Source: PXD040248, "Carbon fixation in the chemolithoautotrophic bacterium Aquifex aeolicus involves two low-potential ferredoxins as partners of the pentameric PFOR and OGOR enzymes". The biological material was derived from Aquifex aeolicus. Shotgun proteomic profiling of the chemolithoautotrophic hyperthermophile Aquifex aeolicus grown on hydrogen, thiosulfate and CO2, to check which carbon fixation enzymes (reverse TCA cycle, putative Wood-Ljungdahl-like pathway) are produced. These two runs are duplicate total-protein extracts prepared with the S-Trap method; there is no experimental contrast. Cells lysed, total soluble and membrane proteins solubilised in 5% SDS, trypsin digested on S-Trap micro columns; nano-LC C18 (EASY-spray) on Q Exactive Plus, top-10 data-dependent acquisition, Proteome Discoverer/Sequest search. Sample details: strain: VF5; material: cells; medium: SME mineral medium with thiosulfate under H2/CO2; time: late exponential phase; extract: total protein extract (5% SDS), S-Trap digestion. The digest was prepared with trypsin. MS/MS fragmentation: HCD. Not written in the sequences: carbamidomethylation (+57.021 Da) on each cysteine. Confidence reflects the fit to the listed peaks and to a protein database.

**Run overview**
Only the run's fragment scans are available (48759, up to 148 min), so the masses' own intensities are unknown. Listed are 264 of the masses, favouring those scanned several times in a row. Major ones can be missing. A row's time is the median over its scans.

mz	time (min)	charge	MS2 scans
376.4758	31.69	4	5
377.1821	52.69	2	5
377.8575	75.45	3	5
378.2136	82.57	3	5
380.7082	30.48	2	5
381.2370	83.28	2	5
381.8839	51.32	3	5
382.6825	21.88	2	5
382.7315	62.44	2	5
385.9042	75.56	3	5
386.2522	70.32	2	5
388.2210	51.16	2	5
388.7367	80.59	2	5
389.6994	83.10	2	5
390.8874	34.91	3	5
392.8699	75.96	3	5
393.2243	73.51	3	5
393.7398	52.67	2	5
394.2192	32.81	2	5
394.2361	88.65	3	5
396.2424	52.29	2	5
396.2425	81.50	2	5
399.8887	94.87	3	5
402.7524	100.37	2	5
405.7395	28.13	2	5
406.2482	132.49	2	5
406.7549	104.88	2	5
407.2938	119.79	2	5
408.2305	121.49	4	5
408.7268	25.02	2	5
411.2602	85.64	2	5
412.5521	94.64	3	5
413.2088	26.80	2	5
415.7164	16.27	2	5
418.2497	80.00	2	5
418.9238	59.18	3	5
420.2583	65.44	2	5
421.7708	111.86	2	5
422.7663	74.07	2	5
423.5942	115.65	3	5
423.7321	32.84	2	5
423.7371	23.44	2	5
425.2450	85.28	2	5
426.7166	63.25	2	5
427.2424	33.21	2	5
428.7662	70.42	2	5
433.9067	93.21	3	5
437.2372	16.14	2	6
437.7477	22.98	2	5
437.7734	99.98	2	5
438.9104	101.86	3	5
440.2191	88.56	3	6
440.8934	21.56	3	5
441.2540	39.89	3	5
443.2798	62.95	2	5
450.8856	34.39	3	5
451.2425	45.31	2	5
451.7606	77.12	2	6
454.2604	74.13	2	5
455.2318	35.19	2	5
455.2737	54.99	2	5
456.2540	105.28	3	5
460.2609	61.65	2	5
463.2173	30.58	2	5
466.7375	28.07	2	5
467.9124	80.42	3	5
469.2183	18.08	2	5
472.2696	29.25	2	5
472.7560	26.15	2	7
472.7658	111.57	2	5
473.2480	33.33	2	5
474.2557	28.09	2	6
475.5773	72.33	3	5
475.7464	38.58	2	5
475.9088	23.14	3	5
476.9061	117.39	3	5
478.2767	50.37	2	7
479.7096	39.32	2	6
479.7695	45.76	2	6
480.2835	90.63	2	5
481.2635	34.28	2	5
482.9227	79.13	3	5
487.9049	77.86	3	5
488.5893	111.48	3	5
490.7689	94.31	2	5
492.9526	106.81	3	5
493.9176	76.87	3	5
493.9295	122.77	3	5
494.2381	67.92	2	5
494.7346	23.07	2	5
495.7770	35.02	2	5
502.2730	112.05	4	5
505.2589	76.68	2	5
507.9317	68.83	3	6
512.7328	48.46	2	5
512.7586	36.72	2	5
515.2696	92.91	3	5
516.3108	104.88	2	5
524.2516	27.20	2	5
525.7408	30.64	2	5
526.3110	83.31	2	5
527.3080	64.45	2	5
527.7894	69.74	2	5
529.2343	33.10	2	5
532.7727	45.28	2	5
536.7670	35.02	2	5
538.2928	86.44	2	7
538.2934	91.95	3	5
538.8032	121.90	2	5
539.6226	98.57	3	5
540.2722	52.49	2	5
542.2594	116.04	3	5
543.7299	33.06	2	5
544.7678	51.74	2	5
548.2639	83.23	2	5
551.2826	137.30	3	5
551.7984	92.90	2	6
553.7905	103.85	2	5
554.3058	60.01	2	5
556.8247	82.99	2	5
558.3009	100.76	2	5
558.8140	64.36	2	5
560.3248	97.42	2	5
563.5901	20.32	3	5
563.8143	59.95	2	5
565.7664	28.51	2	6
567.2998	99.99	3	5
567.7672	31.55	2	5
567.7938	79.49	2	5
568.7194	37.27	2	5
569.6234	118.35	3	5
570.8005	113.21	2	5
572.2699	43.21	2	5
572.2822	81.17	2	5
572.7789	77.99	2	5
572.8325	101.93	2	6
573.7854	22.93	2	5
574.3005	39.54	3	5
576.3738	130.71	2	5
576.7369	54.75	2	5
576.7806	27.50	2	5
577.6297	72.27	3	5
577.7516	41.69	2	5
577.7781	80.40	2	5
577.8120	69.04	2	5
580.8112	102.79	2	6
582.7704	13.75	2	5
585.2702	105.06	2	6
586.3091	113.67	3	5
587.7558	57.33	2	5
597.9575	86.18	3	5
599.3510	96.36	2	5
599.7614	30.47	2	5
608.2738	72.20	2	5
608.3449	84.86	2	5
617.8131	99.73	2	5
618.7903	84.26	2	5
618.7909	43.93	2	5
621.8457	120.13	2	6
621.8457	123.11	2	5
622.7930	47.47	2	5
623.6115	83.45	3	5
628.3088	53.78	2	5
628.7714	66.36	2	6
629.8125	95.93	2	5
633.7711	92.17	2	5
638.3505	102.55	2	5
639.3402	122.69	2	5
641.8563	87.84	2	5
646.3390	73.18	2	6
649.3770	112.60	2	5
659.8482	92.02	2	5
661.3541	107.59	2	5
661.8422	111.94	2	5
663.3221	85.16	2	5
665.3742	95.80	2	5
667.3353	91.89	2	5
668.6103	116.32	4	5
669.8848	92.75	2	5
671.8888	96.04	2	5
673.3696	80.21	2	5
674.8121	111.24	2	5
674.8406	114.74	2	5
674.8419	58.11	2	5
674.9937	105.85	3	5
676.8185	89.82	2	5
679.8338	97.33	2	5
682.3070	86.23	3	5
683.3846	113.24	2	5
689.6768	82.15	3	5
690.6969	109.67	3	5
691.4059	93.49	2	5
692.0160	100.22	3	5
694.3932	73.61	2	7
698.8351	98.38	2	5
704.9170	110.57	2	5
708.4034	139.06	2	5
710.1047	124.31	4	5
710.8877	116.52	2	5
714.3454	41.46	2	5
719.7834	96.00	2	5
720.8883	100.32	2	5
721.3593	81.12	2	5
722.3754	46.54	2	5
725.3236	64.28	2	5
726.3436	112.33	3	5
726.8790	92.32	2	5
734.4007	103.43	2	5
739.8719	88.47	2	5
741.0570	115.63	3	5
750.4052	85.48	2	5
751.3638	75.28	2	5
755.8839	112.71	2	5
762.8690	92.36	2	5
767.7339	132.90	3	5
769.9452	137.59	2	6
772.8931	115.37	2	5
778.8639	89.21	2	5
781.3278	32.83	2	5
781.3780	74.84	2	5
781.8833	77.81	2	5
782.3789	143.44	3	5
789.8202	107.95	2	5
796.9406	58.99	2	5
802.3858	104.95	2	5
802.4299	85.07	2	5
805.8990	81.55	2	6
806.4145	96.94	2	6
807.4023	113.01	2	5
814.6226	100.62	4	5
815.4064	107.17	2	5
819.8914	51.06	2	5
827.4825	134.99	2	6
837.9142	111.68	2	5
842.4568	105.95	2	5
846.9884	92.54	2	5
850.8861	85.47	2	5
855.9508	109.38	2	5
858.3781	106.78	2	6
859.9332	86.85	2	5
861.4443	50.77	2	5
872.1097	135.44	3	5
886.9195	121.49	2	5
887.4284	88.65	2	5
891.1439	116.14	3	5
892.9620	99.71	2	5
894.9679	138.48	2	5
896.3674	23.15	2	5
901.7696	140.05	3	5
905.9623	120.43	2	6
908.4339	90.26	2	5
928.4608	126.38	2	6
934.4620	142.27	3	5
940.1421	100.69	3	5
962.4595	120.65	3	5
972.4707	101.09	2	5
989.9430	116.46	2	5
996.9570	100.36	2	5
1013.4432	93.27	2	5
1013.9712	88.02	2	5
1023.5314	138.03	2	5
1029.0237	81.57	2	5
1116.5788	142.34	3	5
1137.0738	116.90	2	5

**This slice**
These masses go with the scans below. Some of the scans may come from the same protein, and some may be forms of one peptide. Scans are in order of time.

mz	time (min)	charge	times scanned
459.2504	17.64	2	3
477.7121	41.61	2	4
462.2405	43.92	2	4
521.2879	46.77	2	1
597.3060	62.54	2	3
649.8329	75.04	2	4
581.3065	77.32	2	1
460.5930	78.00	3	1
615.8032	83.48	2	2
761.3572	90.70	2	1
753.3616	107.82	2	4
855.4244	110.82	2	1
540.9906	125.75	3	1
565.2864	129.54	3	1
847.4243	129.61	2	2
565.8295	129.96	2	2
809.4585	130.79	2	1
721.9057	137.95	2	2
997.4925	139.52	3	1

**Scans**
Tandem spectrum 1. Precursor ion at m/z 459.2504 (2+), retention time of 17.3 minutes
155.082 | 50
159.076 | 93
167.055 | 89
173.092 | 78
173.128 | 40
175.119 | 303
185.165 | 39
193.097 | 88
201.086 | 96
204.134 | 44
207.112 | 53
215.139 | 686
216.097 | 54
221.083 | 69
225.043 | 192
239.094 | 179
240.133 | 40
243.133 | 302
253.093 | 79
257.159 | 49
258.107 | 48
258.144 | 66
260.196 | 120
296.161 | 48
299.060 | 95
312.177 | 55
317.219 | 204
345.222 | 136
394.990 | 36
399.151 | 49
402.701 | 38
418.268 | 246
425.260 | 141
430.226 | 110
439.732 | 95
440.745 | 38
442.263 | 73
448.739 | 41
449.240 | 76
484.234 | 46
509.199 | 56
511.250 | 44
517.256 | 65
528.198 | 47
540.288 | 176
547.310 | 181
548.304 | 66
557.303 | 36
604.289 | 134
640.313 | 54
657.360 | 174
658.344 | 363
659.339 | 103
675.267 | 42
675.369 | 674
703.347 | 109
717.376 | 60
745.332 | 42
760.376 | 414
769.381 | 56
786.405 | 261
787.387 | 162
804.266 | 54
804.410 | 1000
Identified fragments: 804.410: y7; 215.139: a2; 675.369: y6; 658.344: y6-NH3; 243.133: b2; 786.405: y7-H2O; 418.268: y4; 317.219: y3; 547.310: y5; 657.360: y6-H2O; 787.387: y7-NH3; 260.196: y2; 159.076: internal TG; 258.107: internal EQ
Top candidate: IEQETGIK
Confidence: 99%
Competing matches: nothing close

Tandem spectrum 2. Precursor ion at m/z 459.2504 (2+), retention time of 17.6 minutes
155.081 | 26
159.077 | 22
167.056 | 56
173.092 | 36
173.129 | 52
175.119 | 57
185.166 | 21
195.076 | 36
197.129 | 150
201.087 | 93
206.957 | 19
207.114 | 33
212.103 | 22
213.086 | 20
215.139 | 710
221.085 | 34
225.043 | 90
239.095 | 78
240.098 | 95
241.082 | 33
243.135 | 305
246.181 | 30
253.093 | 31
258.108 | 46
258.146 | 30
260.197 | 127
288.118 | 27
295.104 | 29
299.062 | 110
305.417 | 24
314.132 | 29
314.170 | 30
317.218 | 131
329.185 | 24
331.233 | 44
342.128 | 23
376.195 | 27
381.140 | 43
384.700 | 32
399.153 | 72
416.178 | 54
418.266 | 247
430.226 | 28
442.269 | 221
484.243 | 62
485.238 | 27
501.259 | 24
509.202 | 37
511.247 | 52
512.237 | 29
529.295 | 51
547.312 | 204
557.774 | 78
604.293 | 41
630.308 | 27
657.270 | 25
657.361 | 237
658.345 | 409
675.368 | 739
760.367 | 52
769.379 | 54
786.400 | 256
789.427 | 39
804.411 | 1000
The same precursor as scan 1 and at about the same time. The peaks in common include that scan's b2, y2, y3, y4, y5, y6 and y7.
Identified fragments: 804.411: y7; 675.368: y6; 215.139: a2; 658.345: y6-NH3; 243.135: b2; 786.400: y7-H2O; 418.266: y4; 657.361: y6-H2O; 547.312: y5; 317.218: y3; 260.197: y2; 240.098: internal EQ-H2O; 416.178: internal QETG; 529.295: y5-H2O; 258.108: internal EQ; 288.118: internal ETG; 329.185: y6-H2O++; 159.077: internal TG
Top candidate: IEQETGIK
Confidence: 99%
Competing matches: nothing close

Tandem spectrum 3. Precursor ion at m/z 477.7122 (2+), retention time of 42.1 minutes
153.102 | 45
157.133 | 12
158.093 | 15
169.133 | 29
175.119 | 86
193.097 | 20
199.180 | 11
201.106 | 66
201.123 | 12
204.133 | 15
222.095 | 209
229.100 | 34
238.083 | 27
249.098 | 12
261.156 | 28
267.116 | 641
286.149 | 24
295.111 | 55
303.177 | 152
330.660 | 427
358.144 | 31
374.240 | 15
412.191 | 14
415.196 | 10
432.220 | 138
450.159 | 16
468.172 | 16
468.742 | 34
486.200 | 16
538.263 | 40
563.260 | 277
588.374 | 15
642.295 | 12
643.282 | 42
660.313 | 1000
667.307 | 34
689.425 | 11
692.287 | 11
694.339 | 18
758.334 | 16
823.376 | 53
Identified fragments: none made
Top candidate: no confident match

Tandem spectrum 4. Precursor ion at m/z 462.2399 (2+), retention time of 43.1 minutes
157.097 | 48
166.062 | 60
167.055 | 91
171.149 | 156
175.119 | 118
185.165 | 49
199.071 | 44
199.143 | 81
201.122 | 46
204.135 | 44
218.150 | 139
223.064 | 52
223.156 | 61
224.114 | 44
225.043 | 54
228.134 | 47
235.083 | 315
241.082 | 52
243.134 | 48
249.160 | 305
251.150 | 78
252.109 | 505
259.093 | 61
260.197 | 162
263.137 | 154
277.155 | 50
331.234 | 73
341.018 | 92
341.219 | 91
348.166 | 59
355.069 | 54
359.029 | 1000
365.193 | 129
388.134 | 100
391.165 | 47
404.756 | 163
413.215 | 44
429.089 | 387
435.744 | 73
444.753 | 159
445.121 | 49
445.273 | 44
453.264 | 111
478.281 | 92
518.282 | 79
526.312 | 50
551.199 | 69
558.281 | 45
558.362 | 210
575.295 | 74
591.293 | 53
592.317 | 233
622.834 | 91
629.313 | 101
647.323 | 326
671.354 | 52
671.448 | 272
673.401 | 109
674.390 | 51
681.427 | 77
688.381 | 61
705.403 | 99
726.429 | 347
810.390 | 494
Identified fragments: 810.390: y6; 647.323: y5; 249.160: a2; 260.197: y2; 629.313: y5-H2O; 518.282: y4; 277.155: b2
Top candidate: IYEEELK
Confidence: 95%
Competing matches: nothing close
Looks chimeric with: NHILNLAK, 2+, precursor 461.78. Ions: 218.150: y2; 252.109: b2; 331.234: y3; 365.193: b3; 478.281: b4; 558.362: y5; 592.317: b5; 671.448: y6; 705.403: b6

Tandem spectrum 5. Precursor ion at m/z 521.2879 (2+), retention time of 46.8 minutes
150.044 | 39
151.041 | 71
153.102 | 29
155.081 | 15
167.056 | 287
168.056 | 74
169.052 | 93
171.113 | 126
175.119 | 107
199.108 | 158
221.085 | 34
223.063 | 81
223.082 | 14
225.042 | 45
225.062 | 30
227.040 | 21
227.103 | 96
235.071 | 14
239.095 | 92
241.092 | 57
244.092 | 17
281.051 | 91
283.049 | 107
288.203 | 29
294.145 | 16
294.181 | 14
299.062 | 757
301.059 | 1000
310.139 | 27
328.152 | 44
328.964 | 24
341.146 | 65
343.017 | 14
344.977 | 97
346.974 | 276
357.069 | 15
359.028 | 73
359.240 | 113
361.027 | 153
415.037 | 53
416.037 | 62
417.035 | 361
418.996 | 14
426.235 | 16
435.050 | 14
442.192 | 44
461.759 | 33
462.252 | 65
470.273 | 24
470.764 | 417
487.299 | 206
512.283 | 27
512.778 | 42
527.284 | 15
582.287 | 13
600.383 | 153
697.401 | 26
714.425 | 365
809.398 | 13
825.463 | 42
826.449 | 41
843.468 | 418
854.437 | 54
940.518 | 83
Identified fragments: 843.468: y7; 470.764: y8++; 714.425: y6; 487.299: y4; 199.108: b2; 600.383: y5; 171.113: a2; 359.240: y3; 175.119: y1; 940.518: y8; 462.252: y8-NH3++; 341.146: internal PEN; 442.192: b4; 328.152: b3; 825.463: y7-H2O; 512.778: parent-NH3++; 826.449: y7-NH3; 461.759: y8-H2O++; 288.203: y2; 512.283: parent-H2O++; 310.139: b3-H2O; 697.401: y6-NH3; 470.273: y4-NH3; 582.287: internal PENIQ
Top candidate: TPENIQAIR
Confidence: 99%
Competing matches: nothing close

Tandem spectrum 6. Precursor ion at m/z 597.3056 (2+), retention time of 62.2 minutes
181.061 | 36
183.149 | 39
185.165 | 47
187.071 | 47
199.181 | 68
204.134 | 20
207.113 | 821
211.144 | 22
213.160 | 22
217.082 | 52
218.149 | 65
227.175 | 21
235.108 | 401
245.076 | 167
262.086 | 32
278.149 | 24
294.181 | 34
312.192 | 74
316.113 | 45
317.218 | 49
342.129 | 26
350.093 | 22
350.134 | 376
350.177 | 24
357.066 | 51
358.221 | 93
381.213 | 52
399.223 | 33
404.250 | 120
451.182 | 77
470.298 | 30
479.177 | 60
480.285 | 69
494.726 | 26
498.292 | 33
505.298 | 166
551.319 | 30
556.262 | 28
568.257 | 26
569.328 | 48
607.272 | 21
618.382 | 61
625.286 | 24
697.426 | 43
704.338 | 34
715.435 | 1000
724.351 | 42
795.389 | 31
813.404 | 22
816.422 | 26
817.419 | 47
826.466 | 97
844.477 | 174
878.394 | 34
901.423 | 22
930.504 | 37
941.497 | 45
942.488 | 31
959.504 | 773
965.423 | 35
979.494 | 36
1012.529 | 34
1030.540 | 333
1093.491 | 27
Identified fragments: 715.435: y7; 207.113: a2; 959.504: y9; 235.108: b2; 350.134: b3; 1030.540: y10; 844.477: y8; 245.076: internal DE; 505.298: y5; 404.250: y4; 826.466: y8-H2O; 358.221: y7++; 451.182: a4; 312.192: internal PLT; 218.149: y2; 618.382: y6; 479.177: b4; 217.082: internal DE-CO; 317.218: y3; 569.328: internal PLTSVA; 187.071: internal AD; 316.113: internal ADE; 941.497: y9-H2O; 697.426: y7-H2O; 183.149: internal PL-CO; 294.181: internal PLT-H2O; 1012.529: y10-H2O; 399.223: internal PLTS; 498.292: internal PLTSV; 342.129: internal DEP; 211.144: internal PL
Top candidate: YADEPLTSVAK
Confidence: 99%
Competing matches: nothing close

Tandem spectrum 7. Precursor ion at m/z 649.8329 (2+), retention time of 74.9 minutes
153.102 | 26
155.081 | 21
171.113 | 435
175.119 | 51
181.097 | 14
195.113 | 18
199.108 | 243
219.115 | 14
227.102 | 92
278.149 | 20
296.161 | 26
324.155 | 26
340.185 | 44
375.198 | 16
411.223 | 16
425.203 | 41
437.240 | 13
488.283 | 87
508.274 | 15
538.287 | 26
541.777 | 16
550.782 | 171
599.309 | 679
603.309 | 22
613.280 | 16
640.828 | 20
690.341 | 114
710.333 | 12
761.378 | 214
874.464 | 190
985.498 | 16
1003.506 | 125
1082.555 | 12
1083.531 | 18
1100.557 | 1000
Identified fragments: 1100.557: y10; 599.309: y11++; 171.113: a2; 199.108: b2; 761.378: y7; 874.464: y8; 550.782: y10++; 1003.506: y9; 690.341: y6; 227.102: internal PE; 488.283: y4; 175.119: y1; 340.185: internal PEL; 425.203: b4; 296.161: b3; 324.155: internal PPE; 538.287: b5; 603.309: y5; 640.828: parent-H2O++; 278.149: b3-H2O; 1083.531: y10-NH3; 195.113: internal PP; 411.223: internal PELA; 985.498: y9-H2O; 375.198: y3; 541.777: y10-H2O++; 613.280: internal PELASD; 508.274: internal PPELA; 181.097: b2-H2O; 437.240: internal PPEL; 1082.555: y10-H2O
Top candidate: TPPELASDIAER
Confidence: 99%
Competing matches: nothing close

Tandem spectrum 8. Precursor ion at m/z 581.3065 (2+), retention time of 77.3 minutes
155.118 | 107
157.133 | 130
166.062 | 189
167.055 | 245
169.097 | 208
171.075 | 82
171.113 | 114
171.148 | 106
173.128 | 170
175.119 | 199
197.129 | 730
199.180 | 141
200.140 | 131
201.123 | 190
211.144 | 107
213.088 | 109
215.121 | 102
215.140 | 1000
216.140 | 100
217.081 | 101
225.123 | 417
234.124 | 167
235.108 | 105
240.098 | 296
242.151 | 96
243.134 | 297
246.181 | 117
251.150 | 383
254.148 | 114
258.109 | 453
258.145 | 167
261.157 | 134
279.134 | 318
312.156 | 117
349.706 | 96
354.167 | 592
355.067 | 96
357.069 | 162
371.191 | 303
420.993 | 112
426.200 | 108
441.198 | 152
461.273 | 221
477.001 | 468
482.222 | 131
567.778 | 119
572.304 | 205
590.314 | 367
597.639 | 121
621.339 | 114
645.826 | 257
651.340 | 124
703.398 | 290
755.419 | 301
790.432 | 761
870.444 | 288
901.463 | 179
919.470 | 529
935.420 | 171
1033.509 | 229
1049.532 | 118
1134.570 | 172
Identified fragments: 215.140: a2; 790.432: y7; 354.167: b3-H2O; 919.470: y8; 225.123: b2-H2O; 590.314: y5; 243.134: b2; 703.398: y6; 461.273: y4; 901.463: y8-H2O; 441.198: b4-H2O; 216.140: a2 13C
Top candidate: ELESLENSIK
Confidence: 90%
Competing matches: nothing close

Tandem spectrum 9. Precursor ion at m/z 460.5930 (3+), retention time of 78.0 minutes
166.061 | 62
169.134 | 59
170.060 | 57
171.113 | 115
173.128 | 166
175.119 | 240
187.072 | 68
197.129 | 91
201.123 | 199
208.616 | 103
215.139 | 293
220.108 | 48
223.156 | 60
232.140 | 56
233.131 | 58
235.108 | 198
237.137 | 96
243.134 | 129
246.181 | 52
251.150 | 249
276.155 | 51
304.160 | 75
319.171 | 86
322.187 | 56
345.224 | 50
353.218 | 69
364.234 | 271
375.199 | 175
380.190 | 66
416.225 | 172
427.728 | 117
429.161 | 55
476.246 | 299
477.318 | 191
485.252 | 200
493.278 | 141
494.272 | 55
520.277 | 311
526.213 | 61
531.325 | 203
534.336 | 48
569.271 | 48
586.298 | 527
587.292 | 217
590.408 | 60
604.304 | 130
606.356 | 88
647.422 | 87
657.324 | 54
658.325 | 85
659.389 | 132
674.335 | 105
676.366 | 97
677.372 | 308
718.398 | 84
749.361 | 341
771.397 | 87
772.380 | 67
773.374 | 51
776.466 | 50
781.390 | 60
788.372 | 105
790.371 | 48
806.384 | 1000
Identified fragments: 586.298: y5-H2O; 476.246: y4; 364.234: b3; 251.150: b2; 175.119: y1; 477.318: b4; 375.199: y3; 604.304: y5; 647.422: b6; 304.160: y2; 590.408: b5; 223.156: a2; 776.466: b7; 790.371: y7
Top candidate: LHLLIGEQTAER
Confidence: 99%
Competing matches: nothing close

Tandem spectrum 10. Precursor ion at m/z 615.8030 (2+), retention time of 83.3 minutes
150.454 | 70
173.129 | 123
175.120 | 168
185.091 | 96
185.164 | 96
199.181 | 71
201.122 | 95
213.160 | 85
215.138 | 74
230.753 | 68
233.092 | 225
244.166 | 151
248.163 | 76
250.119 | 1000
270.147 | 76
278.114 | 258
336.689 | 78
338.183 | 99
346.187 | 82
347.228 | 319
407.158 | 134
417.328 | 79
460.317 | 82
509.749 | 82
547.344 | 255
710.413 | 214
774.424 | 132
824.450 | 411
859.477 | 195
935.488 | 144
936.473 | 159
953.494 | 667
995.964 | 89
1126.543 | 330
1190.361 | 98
Identified fragments: 250.119: a2; 953.494: y8; 824.450: y7; 347.228: y3; 278.114: b2; 547.344: y5; 710.413: y6; 936.473: y8-NH3; 935.488: y8-H2O; 407.158: b3; 173.129: internal SI-CO; 201.122: internal SI; 460.317: y4
Top candidate: NYENYSISLK
Confidence: 99%
Competing matches: nothing close

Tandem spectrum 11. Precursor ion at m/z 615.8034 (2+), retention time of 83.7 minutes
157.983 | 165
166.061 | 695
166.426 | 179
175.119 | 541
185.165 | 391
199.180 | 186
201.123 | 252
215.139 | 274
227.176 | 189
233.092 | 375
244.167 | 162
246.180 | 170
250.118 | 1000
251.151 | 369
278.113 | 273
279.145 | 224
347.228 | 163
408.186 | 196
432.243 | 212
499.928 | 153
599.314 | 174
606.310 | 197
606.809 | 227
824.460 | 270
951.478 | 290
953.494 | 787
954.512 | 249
The same precursor as scan 10 and at about the same time. Shared peaks include that scan's b2, y3, y7 and y8.
Identified fragments: 250.118: a2; 953.494: y8; 278.113: b2; 824.460: y7; 606.809: parent-H2O++; 347.228: y3
Top candidate: NYENYSISLK
Confidence: 90%
Competing matches: nothing close

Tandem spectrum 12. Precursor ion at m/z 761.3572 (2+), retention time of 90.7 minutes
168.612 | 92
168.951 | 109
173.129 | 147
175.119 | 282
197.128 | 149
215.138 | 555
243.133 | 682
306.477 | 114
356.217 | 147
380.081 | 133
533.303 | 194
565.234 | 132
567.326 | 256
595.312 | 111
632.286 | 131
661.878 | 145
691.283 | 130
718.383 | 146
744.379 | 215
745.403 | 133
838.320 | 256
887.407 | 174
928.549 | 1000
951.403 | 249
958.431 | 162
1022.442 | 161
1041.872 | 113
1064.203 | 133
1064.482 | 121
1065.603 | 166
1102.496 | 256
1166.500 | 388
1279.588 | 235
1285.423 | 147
Identified fragments: 243.133: b2; 215.138: a2; 1166.500: y10; 175.119: y1; 838.320: y6; 1102.496: y10-CH4SO; 951.403: y7; 1279.588: y11; 887.407: y7-CH4SO; 1022.442: y8; 356.217: b3; 691.283: y5
Top candidate: IELGSAIM[Oxidation]EEEER
Confidence: 99%
Competing matches: nothing close

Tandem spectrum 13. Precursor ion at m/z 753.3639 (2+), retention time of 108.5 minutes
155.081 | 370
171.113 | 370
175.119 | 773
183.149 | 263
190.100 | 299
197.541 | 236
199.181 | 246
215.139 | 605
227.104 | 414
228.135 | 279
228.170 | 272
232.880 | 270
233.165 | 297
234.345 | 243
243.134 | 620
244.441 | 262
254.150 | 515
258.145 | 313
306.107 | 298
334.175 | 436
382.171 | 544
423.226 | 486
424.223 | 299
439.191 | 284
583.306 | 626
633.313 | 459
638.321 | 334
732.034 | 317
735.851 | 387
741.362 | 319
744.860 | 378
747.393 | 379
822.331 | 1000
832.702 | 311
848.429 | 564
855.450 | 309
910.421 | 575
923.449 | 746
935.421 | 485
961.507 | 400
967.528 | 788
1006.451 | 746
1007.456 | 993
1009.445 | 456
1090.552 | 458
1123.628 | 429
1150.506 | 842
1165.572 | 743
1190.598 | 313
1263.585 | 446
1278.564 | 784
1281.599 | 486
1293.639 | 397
Against scan 12, the neutral mass is about 15.99 Da lighter. The peaks in common include that scan's b2 and y1. Shifted by that mass: that scan's y6 to 822.331, y7 to 935.421, y8 to 1006.451, y10 to 1150.506, y11 to 1263.585.
Identified fragments: 822.331: y6; 1150.506: y10; 175.119: y1; 1006.451: y8; 243.134: b2; 215.139: a2; 935.421: y7; 1263.585: y11; 258.145: internal LGS
Top candidate: IELGSAIMEEEER
Confidence: 99%
Competing matches: nothing close

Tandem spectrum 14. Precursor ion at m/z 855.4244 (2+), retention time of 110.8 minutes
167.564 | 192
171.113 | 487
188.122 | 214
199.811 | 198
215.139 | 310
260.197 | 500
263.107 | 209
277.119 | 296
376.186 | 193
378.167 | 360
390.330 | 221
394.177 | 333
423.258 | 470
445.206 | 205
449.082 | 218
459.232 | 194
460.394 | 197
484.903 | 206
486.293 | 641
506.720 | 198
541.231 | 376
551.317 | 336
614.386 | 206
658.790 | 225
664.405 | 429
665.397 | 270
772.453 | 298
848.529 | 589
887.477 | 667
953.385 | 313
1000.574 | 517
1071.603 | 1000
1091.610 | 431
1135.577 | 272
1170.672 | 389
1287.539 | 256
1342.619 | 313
Identified fragments: 848.529: y7; 260.197: y2; 171.113: b2; 423.258: y3; 1091.610: y9; 664.405: y5; 551.317: y4
Top candidate: VAGDEM[Oxidation]NEAIIQYIK
Confidence: 99%
Competing matches: nothing close
Looks chimeric with: YTFEVALDASKPEIK, 2+, precursor 855.95. Ions: 486.293: y4; 541.231: b4; 614.386: y5; 772.453: y7; 1000.574: y9; 1071.603: y10; 1170.672: y11

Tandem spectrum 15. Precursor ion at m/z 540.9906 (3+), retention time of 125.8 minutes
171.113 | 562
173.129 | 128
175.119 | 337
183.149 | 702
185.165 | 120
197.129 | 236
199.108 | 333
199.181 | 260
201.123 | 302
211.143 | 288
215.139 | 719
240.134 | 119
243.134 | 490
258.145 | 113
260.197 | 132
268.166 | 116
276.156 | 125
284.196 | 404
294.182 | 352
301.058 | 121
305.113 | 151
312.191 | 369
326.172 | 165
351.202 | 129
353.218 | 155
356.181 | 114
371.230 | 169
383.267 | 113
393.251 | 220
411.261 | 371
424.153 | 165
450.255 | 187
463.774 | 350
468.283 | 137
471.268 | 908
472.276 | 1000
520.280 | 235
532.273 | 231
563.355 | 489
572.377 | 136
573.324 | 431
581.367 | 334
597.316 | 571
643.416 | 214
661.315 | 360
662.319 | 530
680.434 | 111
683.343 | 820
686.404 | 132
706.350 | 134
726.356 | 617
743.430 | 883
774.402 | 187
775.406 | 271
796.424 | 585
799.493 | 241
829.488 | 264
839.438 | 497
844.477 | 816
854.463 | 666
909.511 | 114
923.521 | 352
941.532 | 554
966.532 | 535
Identified fragments: 472.276: y4; 471.268: y9++; 743.430: y7; 844.477: y8; 215.139: internal IT; 183.149: a2; 171.113: internal IG; 941.532: y9; 563.355: b6-H2O; 573.324: y5; 284.196: a3; 411.261: b4; 312.191: b3; 294.182: b3-H2O; 923.521: y9-H2O; 581.367: b6; 199.108: internal PT; 201.123: internal TV; 211.143: b2; 197.129: internal VP; 393.251: b4-H2O; 371.230: internal TVIG; 326.172: internal PVE; 686.404: y6; 173.129: internal TV-CO; 276.156: y2; 258.145: y2-H2O; 383.267: a4; 680.434: b7
Top candidate: PITVIGVPTGITPVEK
Confidence: 99%
Competing matches: nothing close

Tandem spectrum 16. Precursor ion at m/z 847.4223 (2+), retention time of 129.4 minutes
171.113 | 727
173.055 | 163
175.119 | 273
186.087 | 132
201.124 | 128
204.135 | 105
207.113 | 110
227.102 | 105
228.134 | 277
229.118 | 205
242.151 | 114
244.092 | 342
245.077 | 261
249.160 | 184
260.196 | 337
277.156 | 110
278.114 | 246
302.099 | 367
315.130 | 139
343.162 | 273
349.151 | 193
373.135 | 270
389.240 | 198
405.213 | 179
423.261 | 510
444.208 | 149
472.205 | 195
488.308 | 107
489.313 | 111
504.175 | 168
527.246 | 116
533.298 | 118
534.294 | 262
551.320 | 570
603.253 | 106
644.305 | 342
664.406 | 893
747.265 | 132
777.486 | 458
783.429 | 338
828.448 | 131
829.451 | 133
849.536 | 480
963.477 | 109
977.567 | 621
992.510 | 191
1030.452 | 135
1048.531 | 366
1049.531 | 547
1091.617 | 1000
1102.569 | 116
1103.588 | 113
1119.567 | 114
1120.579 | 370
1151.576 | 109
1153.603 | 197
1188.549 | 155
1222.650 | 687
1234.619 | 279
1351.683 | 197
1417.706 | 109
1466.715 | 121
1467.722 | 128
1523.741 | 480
Compared with scan 14, the neutral mass is about 16.00 Da lighter. The peaks in common include that scan's b2, y2, y3, y4, y5 and y9.
Identified fragments: 1091.617: y9; 664.406: y5; 171.113: b2; 1222.650: y10; 977.567: y8; 551.320: y4; 423.261: y3; 1523.741: y13; 777.486: y6; 302.099: internal GDE; 244.092: internal NE; 260.196: y2; 228.134: b3; 343.162: b4; 373.135: internal AGDE; 534.294: y4-NH3; 245.077: internal DE; 1351.683: y11; 472.205: b5; 249.160: internal YI-CO; 405.213: internal IQY; 504.175: internal EMNE; 173.055: internal GD; 444.208: a5; 315.130: internal NEA; 1030.452: b10; 1467.722: y12 13C; 1466.715: y12; 242.151: internal IQ; 277.156: internal YI
Top candidate: VAGDEMNEAIIQYIK
Confidence: 90%
Competing matches: nothing close

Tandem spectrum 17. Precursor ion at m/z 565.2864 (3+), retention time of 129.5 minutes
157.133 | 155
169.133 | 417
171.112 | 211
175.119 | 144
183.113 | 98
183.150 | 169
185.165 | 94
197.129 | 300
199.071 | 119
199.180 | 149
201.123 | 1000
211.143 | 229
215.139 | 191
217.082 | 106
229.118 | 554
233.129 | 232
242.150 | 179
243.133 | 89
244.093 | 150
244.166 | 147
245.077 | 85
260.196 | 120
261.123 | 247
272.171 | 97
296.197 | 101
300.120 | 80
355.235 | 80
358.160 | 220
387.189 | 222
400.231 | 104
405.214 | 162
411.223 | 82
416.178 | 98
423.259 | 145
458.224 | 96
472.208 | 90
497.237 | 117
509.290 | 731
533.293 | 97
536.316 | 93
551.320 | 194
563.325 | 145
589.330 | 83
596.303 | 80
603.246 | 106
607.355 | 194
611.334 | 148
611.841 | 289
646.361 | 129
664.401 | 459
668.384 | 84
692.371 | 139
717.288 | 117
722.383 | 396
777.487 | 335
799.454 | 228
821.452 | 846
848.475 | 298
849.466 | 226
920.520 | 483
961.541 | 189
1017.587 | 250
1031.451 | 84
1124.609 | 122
Same neutral mass as scan 16, at another charge and at about the same time. Shared peaks include that scan's b2, b5, y2, y3, y4, y5 and y6.
Identified fragments: 664.401: y5; 777.487: y6; 611.841: y10++; 171.112: b2; 551.320: y4; 423.259: y3; 260.196: y2; 717.288: b7; 603.246: b6; 472.208: b5
Top candidate: VAGDEMNEAIIQYIK
Confidence: 99%
Competing matches: nothing close
Looks chimeric with: IPVVDALFTR, 2+, precursor 565.83. Ions: 175.119: y1; 211.143: b2; 536.316: y4; 607.355: y5; 722.383: y6; 821.452: y7; 920.520: y8

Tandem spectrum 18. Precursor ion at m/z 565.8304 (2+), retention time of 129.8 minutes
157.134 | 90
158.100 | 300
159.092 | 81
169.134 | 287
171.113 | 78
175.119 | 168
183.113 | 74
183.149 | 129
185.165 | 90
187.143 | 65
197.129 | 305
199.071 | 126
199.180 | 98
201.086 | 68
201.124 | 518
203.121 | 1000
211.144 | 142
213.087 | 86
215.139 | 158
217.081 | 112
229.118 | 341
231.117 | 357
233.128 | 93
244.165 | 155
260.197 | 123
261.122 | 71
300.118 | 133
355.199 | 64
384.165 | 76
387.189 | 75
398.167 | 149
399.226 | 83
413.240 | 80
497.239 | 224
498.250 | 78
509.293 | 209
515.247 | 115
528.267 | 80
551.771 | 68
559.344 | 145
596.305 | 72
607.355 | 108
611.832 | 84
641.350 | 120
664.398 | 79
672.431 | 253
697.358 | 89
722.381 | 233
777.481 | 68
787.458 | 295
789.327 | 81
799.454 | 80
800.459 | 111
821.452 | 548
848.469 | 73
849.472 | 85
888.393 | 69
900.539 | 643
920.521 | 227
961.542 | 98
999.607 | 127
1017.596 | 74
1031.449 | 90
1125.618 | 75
Identified fragments: 821.452: y7; 722.381: y6; 920.521: y8; 509.293: y9++; 175.119: y1; 211.144: b2; 183.149: a2; 607.355: y5
Top candidate: IPVVDALFTR
Confidence: 99%
Competing matches: nothing close

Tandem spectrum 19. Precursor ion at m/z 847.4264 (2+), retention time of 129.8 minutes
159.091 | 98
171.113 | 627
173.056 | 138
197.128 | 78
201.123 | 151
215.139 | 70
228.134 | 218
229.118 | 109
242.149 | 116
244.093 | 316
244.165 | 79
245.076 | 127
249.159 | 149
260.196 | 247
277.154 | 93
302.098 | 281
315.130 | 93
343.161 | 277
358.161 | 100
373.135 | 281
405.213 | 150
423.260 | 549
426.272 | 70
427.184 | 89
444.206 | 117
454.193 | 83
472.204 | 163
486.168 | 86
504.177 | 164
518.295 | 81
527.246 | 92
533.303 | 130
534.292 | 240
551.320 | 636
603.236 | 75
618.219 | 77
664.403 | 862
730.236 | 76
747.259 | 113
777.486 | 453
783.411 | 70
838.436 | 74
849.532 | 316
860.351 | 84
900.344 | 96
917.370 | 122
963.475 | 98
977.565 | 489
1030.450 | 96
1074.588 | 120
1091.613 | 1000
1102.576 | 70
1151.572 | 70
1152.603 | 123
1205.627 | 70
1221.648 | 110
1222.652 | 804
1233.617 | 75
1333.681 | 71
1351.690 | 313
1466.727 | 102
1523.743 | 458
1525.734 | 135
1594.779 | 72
Same neutral mass as scan 17, at another charge and at about the same time. The peaks in common include that scan's b2, b5, y2, y3, y4, y5 and y6.
Identified fragments: 1091.613: y9; 664.403: y5; 1222.652: y10; 551.320: y4; 171.113: b2; 423.260: y3; 977.565: y8; 1523.743: y13; 777.486: y6; 244.093: internal NE; 1351.690: y11; 302.098: internal GDE; 373.135: internal AGDE; 343.161: b4; 260.196: y2; 534.292: y4-NH3; 228.134: b3; 504.177: internal EMNE; 472.204: b5; 405.213: internal IQY; 249.159: internal YI-CO; 173.056: internal GD; 245.076: internal DE; 917.370: b9; 1074.588: y9-NH3; 444.206: a5; 242.149: internal IQ; 1466.727: y12; 1030.450: b10; 900.344: b9-NH3; 315.130: internal NEA; 277.154: internal YI; 454.193: b5-H2O; 518.295: internal IIQY; 1594.779: y14; 1333.681: y11-H2O; 1205.627: y10-NH3; 426.272: internal AIIQ
Top candidate: VAGDEMNEAIIQYIK
Confidence: 99%
Competing matches: nothing close

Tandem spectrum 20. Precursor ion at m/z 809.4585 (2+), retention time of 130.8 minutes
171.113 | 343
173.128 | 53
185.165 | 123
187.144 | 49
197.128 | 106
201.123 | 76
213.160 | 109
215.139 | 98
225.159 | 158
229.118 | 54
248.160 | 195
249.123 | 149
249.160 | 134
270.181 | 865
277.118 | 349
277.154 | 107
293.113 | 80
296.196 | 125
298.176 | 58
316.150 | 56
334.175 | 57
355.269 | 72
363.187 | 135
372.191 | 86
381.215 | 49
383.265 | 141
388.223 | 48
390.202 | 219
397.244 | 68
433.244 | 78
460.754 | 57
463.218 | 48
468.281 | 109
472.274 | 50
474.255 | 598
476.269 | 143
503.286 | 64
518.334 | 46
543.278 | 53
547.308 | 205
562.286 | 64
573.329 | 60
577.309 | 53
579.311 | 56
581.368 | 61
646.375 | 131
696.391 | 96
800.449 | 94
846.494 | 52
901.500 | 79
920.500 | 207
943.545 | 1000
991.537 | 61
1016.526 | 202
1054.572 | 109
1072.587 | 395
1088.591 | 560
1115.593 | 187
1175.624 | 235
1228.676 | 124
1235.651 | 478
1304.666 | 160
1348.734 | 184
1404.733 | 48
Identified fragments: 943.545: y9; 270.181: b3; 1235.651: y11; 1072.587: y10; 171.113: b2; 547.308: y5; 248.160: y2; 1348.734: y12; 476.269: y4; 383.265: b4; 363.187: y3; 249.160: internal LY-CO; 646.375: y6; 185.165: internal IV-CO; 213.160: internal IV; 1054.572: y10-H2O; 468.281: internal PSIVA; 277.154: internal LY; 800.449: parent-H2O++; 293.113: internal YE; 201.123: internal SI; 355.269: a4; 397.244: internal PSIV; 581.368: internal PSIVAI; 298.176: internal PSI; 229.118: internal ID; 173.128: internal SI-CO; 846.494: y8; 472.274: y9++
Top candidate: GIVLYEPSIVAIDTK
Confidence: 99%
Competing matches: nothing close
Looks chimeric with: EFIIVDTGGLVPETK, 2+, precursor 809.44. Ions: 277.118: b2; 390.202: b3; 474.255: y4; 503.286: b4; 901.500: y9; 1016.526: y10; 1115.593: y11; 1228.676: y12

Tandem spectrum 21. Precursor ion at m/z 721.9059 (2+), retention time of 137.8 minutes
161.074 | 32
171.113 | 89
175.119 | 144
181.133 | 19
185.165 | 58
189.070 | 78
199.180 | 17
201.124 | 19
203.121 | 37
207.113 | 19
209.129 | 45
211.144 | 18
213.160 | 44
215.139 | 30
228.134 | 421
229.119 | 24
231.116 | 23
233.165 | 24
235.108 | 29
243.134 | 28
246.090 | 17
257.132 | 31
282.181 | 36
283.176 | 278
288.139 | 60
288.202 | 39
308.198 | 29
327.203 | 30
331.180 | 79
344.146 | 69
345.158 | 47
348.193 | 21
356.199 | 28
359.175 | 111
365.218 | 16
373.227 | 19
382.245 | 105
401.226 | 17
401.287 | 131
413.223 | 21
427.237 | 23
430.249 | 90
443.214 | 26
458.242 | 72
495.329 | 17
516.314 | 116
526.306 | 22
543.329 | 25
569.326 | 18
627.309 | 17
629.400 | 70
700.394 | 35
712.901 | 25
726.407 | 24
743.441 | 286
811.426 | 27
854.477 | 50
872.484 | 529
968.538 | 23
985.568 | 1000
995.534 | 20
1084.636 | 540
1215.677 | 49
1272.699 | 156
Identified fragments: 985.568: y8; 1084.636: y9; 872.484: y7; 228.134: b3; 743.441: y6; 1272.699: y11; 175.119: y1; 401.287: y3; 516.314: y4; 359.175: b4; 430.249: a5; 171.113: b2; 331.180: a4; 189.070: internal GM; 458.242: b5; 629.400: y5; 288.139: internal GMV; 185.165: internal VL-CO; 854.477: y7-H2O; 1215.677: y10; 213.160: internal VL; 288.202: y2; 203.121: internal MV-CO; 161.074: internal GM-CO; 215.139: internal LE-CO; 243.134: internal LE; 712.901: parent-H2O++; 229.119: internal ID; 968.538: y8-NH3; 231.116: internal MV; 201.124: internal ID-CO
Top candidate: GLGMVLENIDLIR
Confidence: 99%
Competing matches: nothing close

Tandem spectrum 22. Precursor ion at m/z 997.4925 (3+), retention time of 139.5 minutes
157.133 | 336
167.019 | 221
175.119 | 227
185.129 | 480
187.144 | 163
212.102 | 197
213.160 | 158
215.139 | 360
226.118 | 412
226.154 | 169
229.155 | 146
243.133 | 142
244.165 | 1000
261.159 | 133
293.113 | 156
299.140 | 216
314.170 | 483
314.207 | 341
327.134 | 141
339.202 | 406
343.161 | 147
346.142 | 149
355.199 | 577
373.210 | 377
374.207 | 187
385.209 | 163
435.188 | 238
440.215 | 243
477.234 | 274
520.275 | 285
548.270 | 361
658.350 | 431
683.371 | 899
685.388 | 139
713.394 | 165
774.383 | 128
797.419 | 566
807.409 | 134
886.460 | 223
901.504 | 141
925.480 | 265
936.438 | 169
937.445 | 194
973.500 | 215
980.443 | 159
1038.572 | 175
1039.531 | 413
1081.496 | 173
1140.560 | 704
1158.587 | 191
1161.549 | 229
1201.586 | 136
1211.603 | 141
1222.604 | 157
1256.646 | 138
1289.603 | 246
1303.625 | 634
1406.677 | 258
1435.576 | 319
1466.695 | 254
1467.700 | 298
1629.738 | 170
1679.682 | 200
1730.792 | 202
Identified fragments: 244.165: y2; 683.371: y6; 1140.560: y10; 1303.625: y11; 355.199: y3-H2O; 797.419: y7; 314.170: b3; 185.129: b2; 1039.531: y9; 226.118: internal PQ; 339.202: internal PQI; 373.210: y3; 548.270: b5; 215.139: internal LT; 157.133: a2; 1467.700: y12 13C; 520.275: a5; 477.234: b4; 925.480: y8; 1466.695: y12; 440.215: internal PNVE; 886.460: b8; 299.140: internal YY-CO; 1730.792: y14; 212.102: internal NP; 1629.738: y13; 226.154: y2-H2O; 187.144: internal LT-CO; 293.113: internal EY; 343.161: internal NVE; 243.133: internal LE; 327.134: internal YY; 261.159: internal IF
Top candidate: ALEYAPQIFGGLTYYYTNQNPNVEPK
Confidence: 99%
Competing matches: nothing close

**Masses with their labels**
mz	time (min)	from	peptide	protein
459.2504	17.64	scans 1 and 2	IEQETGIK	mreB
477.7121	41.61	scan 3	unknown	-
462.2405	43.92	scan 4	IYEEELK	Outer membrane efflux protein (O67158)
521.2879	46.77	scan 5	TPENIQAIR	mreB
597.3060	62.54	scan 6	YADEPLTSVAK	mreB
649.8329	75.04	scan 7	TPPELASDIAER	mreB
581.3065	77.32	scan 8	ELESLENSIK	Outer membrane efflux protein (O67158)
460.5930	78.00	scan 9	LHLLIGEQTAER	mreB
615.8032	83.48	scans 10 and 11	NYENYSISLK	Outer membrane efflux protein (O67158)
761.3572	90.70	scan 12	IELGSAIM[Oxidation]EEEER	mreB
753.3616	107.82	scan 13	IELGSAIMEEEER	mreB
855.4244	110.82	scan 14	VAGDEM[Oxidation]NEAIIQYIK	mreB
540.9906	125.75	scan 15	PITVIGVPTGITPVEK	mreB
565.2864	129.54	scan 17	VAGDEMNEAIIQYIK	mreB
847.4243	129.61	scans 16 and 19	VAGDEMNEAIIQYIK	mreB
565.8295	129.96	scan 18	IPVVDALFTR	mutS
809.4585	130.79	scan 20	GIVLYEPSIVAIDTK	mreB
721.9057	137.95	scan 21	GLGMVLENIDLIR	mreB
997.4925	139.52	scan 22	ALEYAPQIFGGLTYYYTNQNPNVEPK	Outer membrane efflux protein (O67158)

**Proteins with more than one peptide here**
- Scans 1, 2, 5, 6, 7, 9, 12, 13, 14, 15, 16, 17, 19, 20 and 21: 10 peptides of Cell shape-determining protein MreB (mreB, O67013). These scans cover residues 31-45, 63-71, 105-120, 186-200, 203-214, 217-229, 274-285, 303-310 and 313-336 of its 341 residues.
- Scans 4, 8, 10, 11 and 22: 4 peptides of Outer membrane efflux protein (aq_1059, O67158). These scans cover residues 83-92, 146-152, 261-286 and 321-330 of its 417 residues.